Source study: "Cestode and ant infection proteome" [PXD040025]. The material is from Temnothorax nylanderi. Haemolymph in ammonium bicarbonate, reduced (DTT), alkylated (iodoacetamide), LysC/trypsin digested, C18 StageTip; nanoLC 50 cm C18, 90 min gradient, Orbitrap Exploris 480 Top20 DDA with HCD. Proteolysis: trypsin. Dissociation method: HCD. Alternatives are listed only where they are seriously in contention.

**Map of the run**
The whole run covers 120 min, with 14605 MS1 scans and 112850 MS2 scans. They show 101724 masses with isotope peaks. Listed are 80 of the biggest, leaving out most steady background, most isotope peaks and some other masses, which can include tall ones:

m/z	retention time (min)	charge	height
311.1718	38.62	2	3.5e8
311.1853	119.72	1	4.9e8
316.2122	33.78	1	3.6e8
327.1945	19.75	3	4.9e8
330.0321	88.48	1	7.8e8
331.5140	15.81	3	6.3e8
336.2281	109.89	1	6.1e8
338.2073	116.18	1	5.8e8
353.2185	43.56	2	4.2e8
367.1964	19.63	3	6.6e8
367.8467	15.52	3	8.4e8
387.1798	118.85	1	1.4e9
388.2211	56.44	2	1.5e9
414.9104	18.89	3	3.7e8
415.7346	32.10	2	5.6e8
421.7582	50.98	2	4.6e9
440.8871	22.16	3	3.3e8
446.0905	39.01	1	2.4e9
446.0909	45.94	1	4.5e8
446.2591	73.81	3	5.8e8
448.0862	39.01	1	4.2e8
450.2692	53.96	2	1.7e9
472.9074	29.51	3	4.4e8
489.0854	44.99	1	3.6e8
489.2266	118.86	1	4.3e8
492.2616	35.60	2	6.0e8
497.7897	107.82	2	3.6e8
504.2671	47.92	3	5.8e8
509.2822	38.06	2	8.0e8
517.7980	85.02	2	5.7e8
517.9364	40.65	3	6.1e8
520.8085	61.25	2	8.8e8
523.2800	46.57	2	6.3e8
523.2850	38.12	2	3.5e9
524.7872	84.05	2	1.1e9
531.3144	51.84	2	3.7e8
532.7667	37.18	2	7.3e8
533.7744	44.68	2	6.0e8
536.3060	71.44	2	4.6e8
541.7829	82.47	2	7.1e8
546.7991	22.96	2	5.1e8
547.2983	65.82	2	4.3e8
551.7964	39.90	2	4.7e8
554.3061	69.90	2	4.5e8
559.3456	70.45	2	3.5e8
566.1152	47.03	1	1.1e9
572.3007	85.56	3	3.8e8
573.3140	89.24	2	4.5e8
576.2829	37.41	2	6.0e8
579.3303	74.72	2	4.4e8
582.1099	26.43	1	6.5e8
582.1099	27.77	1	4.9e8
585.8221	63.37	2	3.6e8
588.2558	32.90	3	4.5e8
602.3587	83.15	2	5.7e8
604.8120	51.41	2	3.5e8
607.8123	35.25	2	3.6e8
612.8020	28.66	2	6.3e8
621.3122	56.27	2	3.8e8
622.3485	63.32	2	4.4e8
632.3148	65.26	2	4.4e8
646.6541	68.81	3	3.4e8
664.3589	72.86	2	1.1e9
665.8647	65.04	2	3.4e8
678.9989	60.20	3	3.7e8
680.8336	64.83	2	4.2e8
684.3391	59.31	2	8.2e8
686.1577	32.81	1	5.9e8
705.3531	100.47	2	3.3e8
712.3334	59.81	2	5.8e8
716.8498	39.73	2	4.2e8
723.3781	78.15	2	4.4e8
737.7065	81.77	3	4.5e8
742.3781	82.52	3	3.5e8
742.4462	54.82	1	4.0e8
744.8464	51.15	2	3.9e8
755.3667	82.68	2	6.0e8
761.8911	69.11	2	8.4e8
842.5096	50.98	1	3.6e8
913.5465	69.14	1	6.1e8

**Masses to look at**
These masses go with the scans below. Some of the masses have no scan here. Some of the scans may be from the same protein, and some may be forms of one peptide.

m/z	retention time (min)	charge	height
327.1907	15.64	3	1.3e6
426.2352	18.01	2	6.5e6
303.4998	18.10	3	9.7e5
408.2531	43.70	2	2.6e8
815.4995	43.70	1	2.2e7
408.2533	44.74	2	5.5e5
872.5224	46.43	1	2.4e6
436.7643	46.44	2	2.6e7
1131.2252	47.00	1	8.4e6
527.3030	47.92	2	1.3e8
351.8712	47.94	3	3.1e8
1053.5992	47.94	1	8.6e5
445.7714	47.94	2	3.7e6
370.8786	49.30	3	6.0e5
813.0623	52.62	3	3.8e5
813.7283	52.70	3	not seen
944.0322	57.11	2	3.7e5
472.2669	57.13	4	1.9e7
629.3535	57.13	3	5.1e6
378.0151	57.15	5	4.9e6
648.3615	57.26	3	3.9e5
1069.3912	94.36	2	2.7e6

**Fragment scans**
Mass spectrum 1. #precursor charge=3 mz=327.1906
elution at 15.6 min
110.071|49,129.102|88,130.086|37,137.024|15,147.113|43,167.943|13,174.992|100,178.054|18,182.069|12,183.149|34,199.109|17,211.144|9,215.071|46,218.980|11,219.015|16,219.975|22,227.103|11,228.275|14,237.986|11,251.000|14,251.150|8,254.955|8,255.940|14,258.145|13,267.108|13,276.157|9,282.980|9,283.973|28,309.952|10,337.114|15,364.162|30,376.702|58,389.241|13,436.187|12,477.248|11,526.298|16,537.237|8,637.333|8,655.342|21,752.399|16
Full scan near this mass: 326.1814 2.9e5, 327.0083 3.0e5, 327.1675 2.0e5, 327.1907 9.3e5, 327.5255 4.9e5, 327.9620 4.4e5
Proposed sequence: KVPEHIEK [firm]
Protein: Apolipophorins (DBV15_00558, A0A4S2KSG0, Temnothorax longispinosus)
Fragment ions:
110.071|49 <imm H>,129.102|88 <y1-H2O>,130.086|37 <y1-NH3>,137.024|15 <?>,147.113|43 <y1>,167.943|13 <?>,174.992|100 <?>,178.054|18 <?>,182.069|12 <?>,183.149|34 <?>,199.109|17 <?>,211.144|9 <b2-NH3>,215.071|46 <?>,218.980|11 <?>,219.015|16 <?>,219.975|22 <?>,227.103|11 <?>,228.275|14 <?>,237.986|11 <?>,251.000|14 <?>,251.150|8 <?>,254.955|8 <?>,255.940|14 <?>,258.145|13 <y2-H2O>,267.108|13 <?>,276.157|9 <y2>,282.980|9 <?>,283.973|28 <?>,309.952|10 <?>,337.114|15 <?>,364.162|30 <PEH internal>,376.702|58 <y6^2+>,389.241|13 <y3>,436.187|12 <?>,477.248|11 <PEHI internal>,526.298|16 <y4>,537.237|8 <?>,637.333|8 <y5-H2O>,655.342|21 <y5>,752.399|16 <y6>

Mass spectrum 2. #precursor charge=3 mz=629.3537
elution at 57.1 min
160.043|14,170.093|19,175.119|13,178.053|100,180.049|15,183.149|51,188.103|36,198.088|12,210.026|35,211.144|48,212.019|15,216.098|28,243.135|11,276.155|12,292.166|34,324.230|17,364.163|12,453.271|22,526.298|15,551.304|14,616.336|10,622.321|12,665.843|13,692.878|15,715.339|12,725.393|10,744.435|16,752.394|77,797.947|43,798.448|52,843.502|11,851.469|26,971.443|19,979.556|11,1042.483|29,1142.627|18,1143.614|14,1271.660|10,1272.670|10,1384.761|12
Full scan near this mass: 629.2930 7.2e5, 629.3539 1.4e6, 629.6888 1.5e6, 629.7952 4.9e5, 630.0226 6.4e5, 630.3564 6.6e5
Compared with scan 1, the neutral mass is about 906.49 Da heavier. Shared peaks include scan 1's y2, y4 and y6.
Proposed sequence: YKPILEYKVPEHIEK [firm]
Protein: Apolipophorins (DBV15_00558, A0A4S2KSG0, Temnothorax longispinosus)
Fragment ions:
160.043|14 <?>,170.093|19 <?>,175.119|13 <?>,178.053|100 <?>,180.049|15 <?>,183.149|51 <?>,188.103|36 <?>,198.088|12 <?>,210.026|35 <?>,211.144|48 <?>,212.019|15 <?>,216.098|28 <?>,243.135|11 <?>,276.155|12 <y2>,292.166|34 <b2>,324.230|17 <PIL internal>,364.163|12 <PEH internal>,453.271|22 <PILE internal>,526.298|15 <y4>,551.304|14 <?>,616.336|10 <PILEY internal>,622.321|12 <?>,665.843|13 <?>,692.878|15 <y11^2+>,715.339|12 <?>,725.393|10 <?>,744.435|16 <b6>,752.394|77 <y6>,797.947|43 <y13^2+>,798.448|52 <y13^2+ 13C>,843.502|11 <?>,851.469|26 <y7>,971.443|19 <?>,979.556|11 <y8>,1042.483|29 <?>,1142.627|18 <y9>,1143.614|14 <?>,1271.660|10 <y10>,1272.670|10 <y10 13C>,1384.761|12 <y11>

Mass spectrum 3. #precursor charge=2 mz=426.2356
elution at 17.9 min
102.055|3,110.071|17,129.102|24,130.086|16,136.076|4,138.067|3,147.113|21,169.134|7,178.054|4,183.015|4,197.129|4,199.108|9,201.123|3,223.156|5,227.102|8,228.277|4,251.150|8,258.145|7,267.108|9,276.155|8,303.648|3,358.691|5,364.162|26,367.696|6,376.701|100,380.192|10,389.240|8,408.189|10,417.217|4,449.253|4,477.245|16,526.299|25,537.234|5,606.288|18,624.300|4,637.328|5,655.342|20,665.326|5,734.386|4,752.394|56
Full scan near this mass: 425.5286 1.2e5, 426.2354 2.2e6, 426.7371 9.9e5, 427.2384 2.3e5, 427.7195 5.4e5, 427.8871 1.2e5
Compared with scan 1, this peptide measures about 128.09 Da lighter. The peaks in common include that scan's y1, y2, y3, y4, y5, y6 and y6^2+.
Proposed sequence: VPEHIEK [firm]
Protein: Apolipophorins (DBV15_00558, A0A4S2KSG0, Temnothorax longispinosus)
Fragment ions:
102.055|3 <imm E>,110.071|17 <imm H>,129.102|24 <y1-H2O>,130.086|16 <y1-NH3>,136.076|4 <?>,138.067|3 <?>,147.113|21 <y1>,169.134|7 <a2>,178.054|4 <?>,183.015|4 <?>,197.129|4 <b2>,199.108|9 <PE-CO internal>,201.123|3 <?>,223.156|5 <HI-CO internal>,227.102|8 <PE internal>,228.277|4 <?>,251.150|8 <HI internal>,258.145|7 <y2-H2O>,267.108|9 <EH internal>,276.155|8 <y2>,303.648|3 <?>,358.691|5 <?>,364.162|26 <PEH internal>,367.696|6 <y6-H2O^2+>,376.701|100 <y6^2+>,380.192|10 <EHI internal>,389.240|8 <y3>,408.189|10 <?>,417.217|4 <?>,449.253|4 <?>,477.245|16 <PEHI internal>,526.299|25 <y4>,537.234|5 <?>,606.288|18 <PEHIE internal>,624.300|4 <?>,637.328|5 <y5-H2O>,655.342|20 <y5>,665.326|5 <?>,734.386|4 <y6-H2O>,752.394|56 <y6>

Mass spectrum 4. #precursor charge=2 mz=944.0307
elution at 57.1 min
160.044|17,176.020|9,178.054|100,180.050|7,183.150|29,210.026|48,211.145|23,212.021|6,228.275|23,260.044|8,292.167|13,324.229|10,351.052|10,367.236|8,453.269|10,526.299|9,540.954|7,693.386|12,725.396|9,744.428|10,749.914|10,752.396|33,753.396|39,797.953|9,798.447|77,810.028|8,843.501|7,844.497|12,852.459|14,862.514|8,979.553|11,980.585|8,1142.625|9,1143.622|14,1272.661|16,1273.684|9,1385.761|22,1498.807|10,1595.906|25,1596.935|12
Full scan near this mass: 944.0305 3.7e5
Proposed sequence: YKPILEYKVPEHIEK with an M+1 precursor [fair]
Protein: Apolipophorins (DBV15_00558, A0A4S2KSG0, Temnothorax longispinosus), if the peptide is right
Fragment ions:
160.044|17 <?>,176.020|9 <?>,178.054|100 <?>,180.050|7 <?>,183.150|29 <?>,210.026|48 <?>,211.145|23 <?>,212.021|6 <?>,228.275|23 <?>,260.044|8 <?>,292.167|13 <b2>,324.229|10 <?>,351.052|10 <?>,367.236|8 <?>,453.269|10 <?>,526.299|9 <y4>,540.954|7 <?>,693.386|12 <?>,725.396|9 <?>,744.428|10 <b6>,749.914|10 <?>,752.396|33 <y6>,753.396|39 <y6 13C>,797.953|9 <y13^2+>,798.447|77 <y13^2+ 13C>,810.028|8 <?>,843.501|7 <?>,844.497|12 <?>,852.459|14 <?>,862.514|8 <?>,979.553|11 <y8>,980.585|8 <?>,1142.625|9 <y9>,1143.622|14 <y9 13C>,1272.661|16 <?>,1273.684|9 <?>,1385.761|22 <?>,1498.807|10 <?>,1595.906|25 <?>,1596.935|12 <?>

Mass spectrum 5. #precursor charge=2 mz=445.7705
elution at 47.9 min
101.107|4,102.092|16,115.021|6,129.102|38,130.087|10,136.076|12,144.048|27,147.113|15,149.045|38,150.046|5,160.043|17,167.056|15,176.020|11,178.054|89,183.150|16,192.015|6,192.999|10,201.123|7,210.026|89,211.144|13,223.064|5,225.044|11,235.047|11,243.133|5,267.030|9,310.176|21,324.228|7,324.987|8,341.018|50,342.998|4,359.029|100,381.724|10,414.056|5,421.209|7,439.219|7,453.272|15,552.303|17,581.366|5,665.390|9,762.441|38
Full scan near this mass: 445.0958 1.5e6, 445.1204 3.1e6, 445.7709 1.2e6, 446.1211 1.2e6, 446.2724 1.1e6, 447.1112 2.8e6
Proposed sequence: KPILEYK [firm]
Protein: Apolipophorins (DBV15_00558, A0A4S2KSG0, Temnothorax longispinosus)
Fragment ions:
101.107|4 <a1>,102.092|16 <?>,115.021|6 <?>,129.102|38 <y1-H2O>,130.087|10 <y1-NH3>,136.076|12 <imm Y>,144.048|27 <?>,147.113|15 <y1>,149.045|38 <?>,150.046|5 <?>,160.043|17 <?>,167.056|15 <?>,176.020|11 <?>,178.054|89 <?>,183.150|16 <?>,192.015|6 <?>,192.999|10 <?>,201.123|7 <?>,210.026|89 <?>,211.144|13 <?>,223.064|5 <?>,225.044|11 <?>,235.047|11 <?>,243.133|5 <?>,267.030|9 <?>,310.176|21 <y2>,324.228|7 <?>,324.987|8 <?>,341.018|50 <?>,342.998|4 <?>,359.029|100 <?>,381.724|10 <y6^2+>,414.056|5 <?>,421.209|7 <y3-H2O>,439.219|7 <y3>,453.272|15 <?>,552.303|17 <y4>,581.366|5 <b5>,665.390|9 <y5>,762.441|38 <y6>

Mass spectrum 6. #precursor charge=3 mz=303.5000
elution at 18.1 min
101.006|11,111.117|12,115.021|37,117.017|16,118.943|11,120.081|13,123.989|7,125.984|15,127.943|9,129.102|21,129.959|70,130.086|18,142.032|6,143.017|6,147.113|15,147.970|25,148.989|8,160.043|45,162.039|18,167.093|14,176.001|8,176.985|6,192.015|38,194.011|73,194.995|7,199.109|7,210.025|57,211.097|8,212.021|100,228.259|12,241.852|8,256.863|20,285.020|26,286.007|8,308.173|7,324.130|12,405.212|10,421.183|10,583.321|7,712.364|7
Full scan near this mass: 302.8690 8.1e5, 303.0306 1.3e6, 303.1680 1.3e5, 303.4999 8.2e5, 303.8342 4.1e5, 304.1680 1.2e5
Proposed sequence: VPEH[+57.0215]IEK [speculative]; else VPEHIE[+57.0215]K [speculative]
These differ only in where the modification sits.
Protein: Apolipophorins (DBV15_00558, A0A4S2KSG0, Temnothorax longispinosus), if the peptide is right
Fragment ions, taking the likeliest candidate:
101.006|11 <?>,111.117|12 <?>,115.021|37 <?>,117.017|16 <?>,118.943|11 <?>,120.081|13 <?>,123.989|7 <?>,125.984|15 <?>,127.943|9 <?>,129.102|21 <y1-H2O>,129.959|70 <?>,130.086|18 <y1-NH3>,142.032|6 <?>,143.017|6 <?>,147.113|15 <y1>,147.970|25 <?>,148.989|8 <?>,160.043|45 <?>,162.039|18 <?>,167.093|14 <?>,176.001|8 <?>,176.985|6 <?>,192.015|38 <?>,194.011|73 <?>,194.995|7 <?>,199.109|7 <?>,210.025|57 <?>,211.097|8 <?>,212.021|100 <?>,228.259|12 <?>,241.852|8 <?>,256.863|20 <?>,285.020|26 <?>,286.007|8 <?>,308.173|7 <?>,324.130|12 <?>,405.212|10 <y6^2+>,421.183|10 <?>,583.321|7 <y4>,712.364|7 <y5>

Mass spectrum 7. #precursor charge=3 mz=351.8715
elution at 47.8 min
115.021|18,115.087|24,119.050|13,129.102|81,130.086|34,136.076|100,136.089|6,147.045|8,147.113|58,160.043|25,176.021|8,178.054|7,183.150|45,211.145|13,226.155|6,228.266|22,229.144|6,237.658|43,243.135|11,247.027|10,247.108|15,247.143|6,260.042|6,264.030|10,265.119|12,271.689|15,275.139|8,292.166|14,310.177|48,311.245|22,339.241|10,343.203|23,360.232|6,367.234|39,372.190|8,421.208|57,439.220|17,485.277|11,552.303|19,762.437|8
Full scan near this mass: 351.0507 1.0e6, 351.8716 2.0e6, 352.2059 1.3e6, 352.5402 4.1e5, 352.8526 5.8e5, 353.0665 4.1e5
Compared with scan 5, this peptide measures about 163.07 Da heavier. The two peak together, so the shorter may have broken off the longer in the ion source. Shared peaks include that scan's y1, y2, y3, y4 and y6.
Proposed sequence: YKPILEYK [firm]
Protein: Apolipophorins (DBV15_00558, A0A4S2KSG0, Temnothorax longispinosus)
Fragment ions:
115.021|18 <?>,115.087|24 <?>,119.050|13 <?>,129.102|81 <y1-H2O>,130.086|34 <y1-NH3>,136.076|100 <imm Y>,136.089|6 <?>,147.045|8 <?>,147.113|58 <y1>,160.043|25 <?>,176.021|8 <?>,178.054|7 <?>,183.150|45 <PI-CO internal>,211.145|13 <PI internal>,226.155|6 <KP internal>,228.266|22 <?>,229.144|6 <?>,237.658|43 <?>,243.135|11 <LE internal>,247.027|10 <?>,247.108|15 <?>,247.143|6 <?>,260.042|6 <?>,264.030|10 <?>,265.119|12 <?>,271.689|15 <?>,275.139|8 <b2-NH3>,292.166|14 <b2>,310.177|48 <y2>,311.245|22 <?>,339.241|10 <KPI internal>,343.203|23 <?>,360.232|6 <?>,367.234|39 <?>,372.190|8 <b3-NH3>,421.208|57 <y3-H2O>,439.220|17 <y3>,485.277|11 <b4-NH3>,552.303|19 <y4>,762.437|8 <y6>

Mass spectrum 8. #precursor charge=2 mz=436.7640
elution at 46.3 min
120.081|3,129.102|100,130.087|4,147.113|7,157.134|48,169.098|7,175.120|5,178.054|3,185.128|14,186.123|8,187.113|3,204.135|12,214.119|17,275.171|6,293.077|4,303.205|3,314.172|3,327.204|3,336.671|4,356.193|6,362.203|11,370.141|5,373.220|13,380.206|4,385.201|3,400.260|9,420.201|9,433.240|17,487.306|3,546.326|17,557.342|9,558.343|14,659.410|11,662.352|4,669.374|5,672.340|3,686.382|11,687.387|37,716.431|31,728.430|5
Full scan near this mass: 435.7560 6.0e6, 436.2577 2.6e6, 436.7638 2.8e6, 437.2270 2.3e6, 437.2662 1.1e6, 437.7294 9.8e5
Proposed sequence: [+57.0215]-VGLLASGAK [good]
Protein: Apolipophorins (DBV15_00558, A0A4S2KSG0, Temnothorax longispinosus)
Fragment ions:
120.081|3 <?>,129.102|100 <a1>,130.087|4 <y1-NH3>,147.113|7 <y1>,157.134|48 <LA-CO internal>,169.098|7 <?>,175.120|5 <?>,178.054|3 <?>,185.128|14 <LA internal>,186.123|8 <a2>,187.113|3 <?>,204.135|12 <?>,214.119|17 <b2>,275.171|6 <y3>,293.077|4 <?>,303.205|3 <?>,314.172|3 <?>,327.204|3 <b3>,336.671|4 <?>,356.193|6 <?>,362.203|11 <y4>,370.141|5 <?>,373.220|13 <?>,380.206|4 <?>,385.201|3 <?>,400.260|9 <?>,420.201|9 <?>,433.240|17 <y5>,487.306|3 <?>,546.326|17 <y6>,557.342|9 <?>,558.343|14 <?>,659.410|11 <y7>,662.352|4 <?>,669.374|5 <?>,672.340|3 <?>,686.382|11 <?>,687.387|37 <?>,716.431|31 <y8>,728.430|5 <?>

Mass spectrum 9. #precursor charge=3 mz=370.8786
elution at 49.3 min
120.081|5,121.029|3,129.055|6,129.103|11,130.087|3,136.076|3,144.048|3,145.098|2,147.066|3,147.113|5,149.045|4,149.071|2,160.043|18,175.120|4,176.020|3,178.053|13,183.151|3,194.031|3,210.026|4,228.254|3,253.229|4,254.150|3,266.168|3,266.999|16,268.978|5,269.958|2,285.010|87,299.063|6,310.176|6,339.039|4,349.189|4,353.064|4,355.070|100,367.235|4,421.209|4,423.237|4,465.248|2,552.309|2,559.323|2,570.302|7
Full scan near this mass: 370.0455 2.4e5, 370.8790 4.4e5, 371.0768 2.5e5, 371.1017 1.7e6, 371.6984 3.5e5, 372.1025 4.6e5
Proposed sequence: [+57.0215]-YKPILEYK [speculative]
Protein: Apolipophorins (DBV15_00558, A0A4S2KSG0, Temnothorax longispinosus), if the peptide is right
Fragment ions:
120.081|5 <?>,121.029|3 <?>,129.055|6 <?>,129.103|11 <y1-H2O>,130.087|3 <y1-NH3>,136.076|3 <imm Y>,144.048|3 <?>,145.098|2 <?>,147.066|3 <?>,147.113|5 <y1>,149.045|4 <?>,149.071|2 <?>,160.043|18 <?>,175.120|4 <?>,176.020|3 <?>,178.053|13 <?>,183.151|3 <?>,194.031|3 <?>,210.026|4 <?>,228.254|3 <?>,253.229|4 <?>,254.150|3 <?>,266.168|3 <?>,266.999|16 <?>,268.978|5 <?>,269.958|2 <?>,285.010|87 <?>,299.063|6 <?>,310.176|6 <y2>,339.039|4 <?>,349.189|4 <b2>,353.064|4 <?>,355.070|100 <?>,367.235|4 <?>,421.209|4 <y3-H2O>,423.237|4 <?>,465.248|2 <?>,552.309|2 <y4>,559.323|2 <b4>,570.302|7 <?>

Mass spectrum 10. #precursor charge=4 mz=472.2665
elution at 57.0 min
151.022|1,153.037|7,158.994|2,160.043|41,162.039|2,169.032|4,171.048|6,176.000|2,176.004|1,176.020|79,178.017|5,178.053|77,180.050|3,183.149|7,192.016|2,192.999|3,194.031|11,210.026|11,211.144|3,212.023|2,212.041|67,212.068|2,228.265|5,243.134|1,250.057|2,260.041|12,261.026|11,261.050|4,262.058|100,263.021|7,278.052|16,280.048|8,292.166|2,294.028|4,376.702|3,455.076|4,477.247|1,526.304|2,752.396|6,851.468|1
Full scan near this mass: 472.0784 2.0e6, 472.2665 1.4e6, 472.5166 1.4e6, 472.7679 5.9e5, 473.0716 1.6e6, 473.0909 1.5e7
The same neutral mass as scan 2, in a different charge state and at about the same time. Recurring here: scan 2's b2, y4, y6 and y7.
Proposed sequence: YKPILEYKVPEHIEK [good]
Protein: Apolipophorins (DBV15_00558, A0A4S2KSG0, Temnothorax longispinosus)
Fragment ions:
151.022|1 <?>,153.037|7 <?>,158.994|2 <?>,160.043|41 <?>,162.039|2 <?>,169.032|4 <?>,171.048|6 <?>,176.000|2 <?>,176.004|1 <?>,176.020|79 <?>,178.017|5 <?>,178.053|77 <?>,180.050|3 <?>,183.149|7 <?>,192.016|2 <?>,192.999|3 <?>,194.031|11 <?>,210.026|11 <?>,211.144|3 <?>,212.023|2 <?>,212.041|67 <?>,212.068|2 <?>,228.265|5 <?>,243.134|1 <?>,250.057|2 <?>,260.041|12 <?>,261.026|11 <?>,261.050|4 <?>,262.058|100 <?>,263.021|7 <?>,278.052|16 <?>,280.048|8 <?>,292.166|2 <b2>,294.028|4 <?>,376.702|3 <y6^2+>,455.076|4 <?>,477.247|1 <?>,526.304|2 <y4>,752.396|6 <y6>,851.468|1 <y7>

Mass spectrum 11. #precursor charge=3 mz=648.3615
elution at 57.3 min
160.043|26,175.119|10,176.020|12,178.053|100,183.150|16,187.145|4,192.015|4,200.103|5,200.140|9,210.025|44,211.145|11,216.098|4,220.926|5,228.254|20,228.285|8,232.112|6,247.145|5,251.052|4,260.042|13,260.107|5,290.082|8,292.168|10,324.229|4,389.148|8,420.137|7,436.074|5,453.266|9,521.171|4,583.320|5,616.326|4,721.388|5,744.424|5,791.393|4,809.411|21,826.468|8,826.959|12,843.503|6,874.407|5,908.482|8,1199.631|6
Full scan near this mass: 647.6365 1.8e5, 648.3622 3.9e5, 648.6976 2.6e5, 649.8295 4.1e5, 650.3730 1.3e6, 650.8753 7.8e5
Proposed sequence: YKPILEYKVPEH[+57.0215]IEK [speculative]; else YKPILEYKVPEHIE[+57.0215]K [speculative]
These differ only in where the modification sits.
Protein: Apolipophorins (DBV15_00558, A0A4S2KSG0, Temnothorax longispinosus), if the peptide is right
Fragment ions, taking the likeliest candidate:
160.043|26 <?>,175.119|10 <?>,176.020|12 <?>,178.053|100 <?>,183.150|16 <?>,187.145|4 <?>,192.015|4 <?>,200.103|5 <?>,200.140|9 <?>,210.025|44 <?>,211.145|11 <?>,216.098|4 <?>,220.926|5 <?>,228.254|20 <?>,228.285|8 <?>,232.112|6 <?>,247.145|5 <?>,251.052|4 <?>,260.042|13 <?>,260.107|5 <?>,290.082|8 <?>,292.168|10 <b2>,324.229|4 <?>,389.148|8 <?>,420.137|7 <?>,436.074|5 <?>,453.266|9 <?>,521.171|4 <?>,583.320|5 <y4>,616.326|4 <?>,721.388|5 <y11^2+>,744.424|5 <b6>,791.393|4 <y6-H2O>,809.411|21 <y6>,826.468|8 <y13^2+>,826.959|12 <?>,843.503|6 <?>,874.407|5 <?>,908.482|8 <y7>,1199.631|6 <y9>

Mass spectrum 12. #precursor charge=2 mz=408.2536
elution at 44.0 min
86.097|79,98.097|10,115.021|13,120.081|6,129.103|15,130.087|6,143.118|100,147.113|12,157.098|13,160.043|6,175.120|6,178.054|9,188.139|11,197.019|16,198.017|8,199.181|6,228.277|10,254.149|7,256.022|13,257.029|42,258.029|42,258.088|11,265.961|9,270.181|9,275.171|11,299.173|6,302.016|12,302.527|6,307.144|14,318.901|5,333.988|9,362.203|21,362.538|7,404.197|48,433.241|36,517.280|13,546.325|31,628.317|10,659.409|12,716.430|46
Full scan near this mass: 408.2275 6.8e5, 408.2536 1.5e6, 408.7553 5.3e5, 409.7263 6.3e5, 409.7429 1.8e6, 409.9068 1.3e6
Against scan 8, this peptide measures about 57.02 Da lighter. Recurring here: that scan's y1, y3, y4, y5, y6, y7 and y8. Shifted by that mass: that scan's b2 to 157.10, b3 to 270.18.
Proposed sequence: VGLLASGAK [firm]
Protein: Apolipophorins (DBV15_00558, A0A4S2KSG0, Temnothorax longispinosus)
Fragment ions:
86.097|79 <imm L/I>,98.097|10 <?>,115.021|13 <?>,120.081|6 <?>,129.103|15 <a2>,130.087|6 <y1-NH3>,143.118|100 <?>,147.113|12 <y1>,157.098|13 <b2>,160.043|6 <?>,175.120|6 <?>,178.054|9 <?>,188.139|11 <?>,197.019|16 <?>,198.017|8 <?>,199.181|6 <?>,228.277|10 <?>,254.149|7 <?>,256.022|13 <?>,257.029|42 <?>,258.029|42 <?>,258.088|11 <?>,265.961|9 <?>,270.181|9 <b3>,275.171|11 <y3>,299.173|6 <?>,302.016|12 <?>,302.527|6 <?>,307.144|14 <?>,318.901|5 <?>,333.988|9 <?>,362.203|21 <y4>,362.538|7 <?>,404.197|48 <?>,433.241|36 <y5>,517.280|13 <?>,546.325|31 <y6>,628.317|10 <?>,659.409|12 <y7>,716.430|46 <y8>

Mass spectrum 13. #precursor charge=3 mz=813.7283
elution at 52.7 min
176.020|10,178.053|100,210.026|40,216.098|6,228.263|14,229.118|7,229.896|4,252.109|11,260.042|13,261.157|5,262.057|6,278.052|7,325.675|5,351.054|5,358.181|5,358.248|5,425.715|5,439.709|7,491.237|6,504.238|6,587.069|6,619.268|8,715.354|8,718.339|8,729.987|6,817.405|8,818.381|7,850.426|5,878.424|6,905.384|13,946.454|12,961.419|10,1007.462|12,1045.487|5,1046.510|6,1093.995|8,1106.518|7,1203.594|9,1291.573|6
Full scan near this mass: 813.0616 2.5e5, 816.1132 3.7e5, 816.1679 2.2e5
Proposed sequence: TSRGGQQYEVQGTVEVVDQDGGK with an M+2 precursor [firm]
Protein: Apolipophorins (DBV15_00558, A0A4S2KSG0, Temnothorax longispinosus)
Fragment ions:
176.020|10 <?>,178.053|100 <?>,210.026|40 <?>,216.098|6 <?>,228.263|14 <?>,229.118|7 <?>,229.896|4 <?>,252.109|11 <?>,260.042|13 <?>,261.157|5 <y3>,262.057|6 <?>,278.052|7 <?>,325.675|5 <?>,351.054|5 <?>,358.181|5 <b7^2+>,358.248|5 <?>,425.715|5 <?>,439.709|7 <b8^2+>,491.237|6 <?>,504.238|6 <y5>,587.069|6 <?>,619.268|8 <y6>,715.354|8 <b7>,718.339|8 <y7>,729.987|6 <?>,817.405|8 <y8>,818.381|7 <?>,850.426|5 <a8>,878.424|6 <b8>,905.384|13 <?>,946.454|12 <y9>,961.419|10 <?>,1007.462|12 <b9>,1045.487|5 <?>,1046.510|6 <?>,1093.995|8 <?>,1106.518|7 <b10>,1203.594|9 <y12>,1291.573|6 <?>

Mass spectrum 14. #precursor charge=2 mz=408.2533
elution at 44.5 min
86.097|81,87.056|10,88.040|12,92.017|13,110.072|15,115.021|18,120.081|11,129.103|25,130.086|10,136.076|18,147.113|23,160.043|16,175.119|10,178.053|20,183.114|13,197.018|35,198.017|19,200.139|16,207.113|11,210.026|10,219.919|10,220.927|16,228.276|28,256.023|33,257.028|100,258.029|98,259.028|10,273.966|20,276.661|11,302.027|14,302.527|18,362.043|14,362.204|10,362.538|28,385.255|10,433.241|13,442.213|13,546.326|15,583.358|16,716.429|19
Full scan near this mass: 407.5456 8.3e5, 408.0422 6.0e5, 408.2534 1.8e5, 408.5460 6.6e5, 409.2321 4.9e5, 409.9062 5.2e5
Same precursor as scan 12. The peaks in common include scan 12's y1, y4, y5, y6 and y8.
Proposed sequence: VGLLASGAK [firm]
Protein: Apolipophorins (DBV15_00558, A0A4S2KSG0, Temnothorax longispinosus)
Fragment ions:
86.097|81 <imm L/I>,87.056|10 <?>,88.040|12 <?>,92.017|13 <?>,110.072|15 <?>,115.021|18 <?>,120.081|11 <?>,129.103|25 <a2>,130.086|10 <y1-NH3>,136.076|18 <?>,147.113|23 <y1>,160.043|16 <?>,175.119|10 <?>,178.053|20 <?>,183.114|13 <?>,197.018|35 <?>,198.017|19 <?>,200.139|16 <y2-H2O>,207.113|11 <?>,210.026|10 <?>,219.919|10 <?>,220.927|16 <?>,228.276|28 <?>,256.023|33 <?>,257.028|100 <?>,258.029|98 <?>,259.028|10 <?>,273.966|20 <?>,276.661|11 <?>,302.027|14 <?>,302.527|18 <?>,362.043|14 <?>,362.204|10 <y4>,362.538|28 <?>,385.255|10 <?>,433.241|13 <y5>,442.213|13 <?>,546.326|15 <y6>,583.358|16 <?>,716.429|19 <y8>

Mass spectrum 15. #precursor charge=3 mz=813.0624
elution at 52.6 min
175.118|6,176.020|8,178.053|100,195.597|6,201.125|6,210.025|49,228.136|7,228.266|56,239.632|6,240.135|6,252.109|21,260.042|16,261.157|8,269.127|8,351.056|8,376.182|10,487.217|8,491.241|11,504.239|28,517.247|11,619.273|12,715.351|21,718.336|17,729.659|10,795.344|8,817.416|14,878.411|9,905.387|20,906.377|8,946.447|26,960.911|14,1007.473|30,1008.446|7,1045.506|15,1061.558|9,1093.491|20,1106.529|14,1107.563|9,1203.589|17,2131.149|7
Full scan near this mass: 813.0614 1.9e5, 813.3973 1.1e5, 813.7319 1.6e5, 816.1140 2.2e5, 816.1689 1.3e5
Proposed sequence: TSRGGQQYEVQGTVEVVDQDGGK [firm]
Protein: Apolipophorins (DBV15_00558, A0A4S2KSG0, Temnothorax longispinosus)
Fragment ions:
175.118|6 <?>,176.020|8 <?>,178.053|100 <?>,195.597|6 <?>,201.125|6 <?>,210.025|49 <?>,228.136|7 <?>,228.266|56 <?>,239.632|6 <?>,240.135|6 <?>,252.109|21 <?>,260.042|16 <?>,261.157|8 <y3>,269.127|8 <?>,351.056|8 <?>,376.182|10 <y4>,487.217|8 <y5-NH3>,491.241|11 <?>,504.239|28 <y5>,517.247|11 <?>,619.273|12 <y6>,715.351|21 <b7>,718.336|17 <y7>,729.659|10 <?>,795.344|8 <?>,817.416|14 <y8>,878.411|9 <b8>,905.387|20 <?>,906.377|8 <?>,946.447|26 <y9>,960.911|14 <?>,1007.473|30 <b9>,1008.446|7 <?>,1045.506|15 <y10>,1061.558|9 <?>,1093.491|20 <?>,1106.529|14 <b10>,1107.563|9 <?>,1203.589|17 <y12>,2131.149|7 <?>

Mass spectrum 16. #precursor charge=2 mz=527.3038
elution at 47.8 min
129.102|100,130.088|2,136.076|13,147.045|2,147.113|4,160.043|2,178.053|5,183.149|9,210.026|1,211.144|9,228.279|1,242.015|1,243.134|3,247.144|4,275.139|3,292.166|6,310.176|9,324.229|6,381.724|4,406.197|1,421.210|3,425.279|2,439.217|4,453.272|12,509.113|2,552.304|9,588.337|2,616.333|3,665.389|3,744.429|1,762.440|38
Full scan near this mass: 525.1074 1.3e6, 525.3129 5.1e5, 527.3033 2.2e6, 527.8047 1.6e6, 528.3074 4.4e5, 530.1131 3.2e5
Same neutral mass as scan 7, at another charge and at about the same time. The peaks in common include that scan's b2, y1, y2, y3, y4 and y6.
Proposed sequence: YKPILEYK [firm]
Protein: Apolipophorins (DBV15_00558, A0A4S2KSG0, Temnothorax longispinosus)
Fragment ions:
129.102|100 <y1-H2O>,130.088|2 <y1-NH3>,136.076|13 <imm Y>,147.045|2 <?>,147.113|4 <y1>,160.043|2 <?>,178.053|5 <?>,183.149|9 <?>,210.026|1 <?>,211.144|9 <?>,228.279|1 <?>,242.015|1 <?>,243.134|3 <?>,247.144|4 <?>,275.139|3 <b2-NH3>,292.166|6 <b2>,310.176|9 <y2>,324.229|6 <PIL internal>,381.724|4 <y6^2+>,406.197|1 <LEY internal>,421.210|3 <y3-H2O>,425.279|2 <?>,439.217|4 <y3>,453.272|12 <PILE internal>,509.113|2 <?>,552.304|9 <y4>,588.337|2 <?>,616.333|3 <PILEY internal>,665.389|3 <y5>,744.429|1 <b6>,762.440|38 <y6>

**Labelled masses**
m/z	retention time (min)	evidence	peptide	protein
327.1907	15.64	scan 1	KVPEHIEK	Apolipophorins (A0A4S2KSG0)
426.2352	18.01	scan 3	VPEHIEK	Apolipophorins (A0A4S2KSG0)
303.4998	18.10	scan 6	VPEH[+57.0215]IEK (only a guess)	Apolipophorins (A0A4S2KSG0), if the peptide is right
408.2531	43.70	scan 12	VGLLASGAK	Apolipophorins (A0A4S2KSG0)
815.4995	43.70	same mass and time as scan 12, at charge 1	VGLLASGAK	Apolipophorins (A0A4S2KSG0)
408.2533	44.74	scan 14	VGLLASGAK	Apolipophorins (A0A4S2KSG0)
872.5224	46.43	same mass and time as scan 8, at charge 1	[+57.0215]-VGLLASGAK	Apolipophorins (A0A4S2KSG0)
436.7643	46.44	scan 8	[+57.0215]-VGLLASGAK	Apolipophorins (A0A4S2KSG0)
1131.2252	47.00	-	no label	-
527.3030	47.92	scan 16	YKPILEYK	Apolipophorins (A0A4S2KSG0)
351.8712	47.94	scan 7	YKPILEYK	Apolipophorins (A0A4S2KSG0)
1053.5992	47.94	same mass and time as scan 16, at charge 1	YKPILEYK	Apolipophorins (A0A4S2KSG0)
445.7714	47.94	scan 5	KPILEYK	Apolipophorins (A0A4S2KSG0)
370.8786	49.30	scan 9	[+57.0215]-YKPILEYK (only a guess)	Apolipophorins (A0A4S2KSG0), if the peptide is right
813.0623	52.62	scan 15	TSRGGQQYEVQGTVEVVDQDGGK	Apolipophorins (A0A4S2KSG0)
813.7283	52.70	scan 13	TSRGGQQYEVQGTVEVVDQDGGK with an M+2 precursor	Apolipophorins (A0A4S2KSG0)
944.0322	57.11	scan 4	YKPILEYKVPEHIEK with an M+1 precursor (uncertain)	Apolipophorins (A0A4S2KSG0), if the peptide is right
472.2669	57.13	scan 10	YKPILEYKVPEHIEK	Apolipophorins (A0A4S2KSG0)
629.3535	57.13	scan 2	YKPILEYKVPEHIEK	Apolipophorins (A0A4S2KSG0)
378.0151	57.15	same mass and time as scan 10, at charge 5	YKPILEYKVPEHIEK	Apolipophorins (A0A4S2KSG0)
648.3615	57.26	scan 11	YKPILEYKVPEH[+57.0215]IEK (only a guess)	Apolipophorins (A0A4S2KSG0), if the peptide is right
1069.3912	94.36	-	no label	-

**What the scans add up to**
- Scans 1, 2, 3, 5, 7, 8, 10, 12, 13, 14, 15 and 16: 7 peptides of Apolipophorins (DBV15_00558, A0A4S2KSG0, Temnothorax longispinosus). These scans cover residues 1128-1151 and 1161-1183 of its 3437 residues. Scans 4, 6, 9 and 11 may belong here too.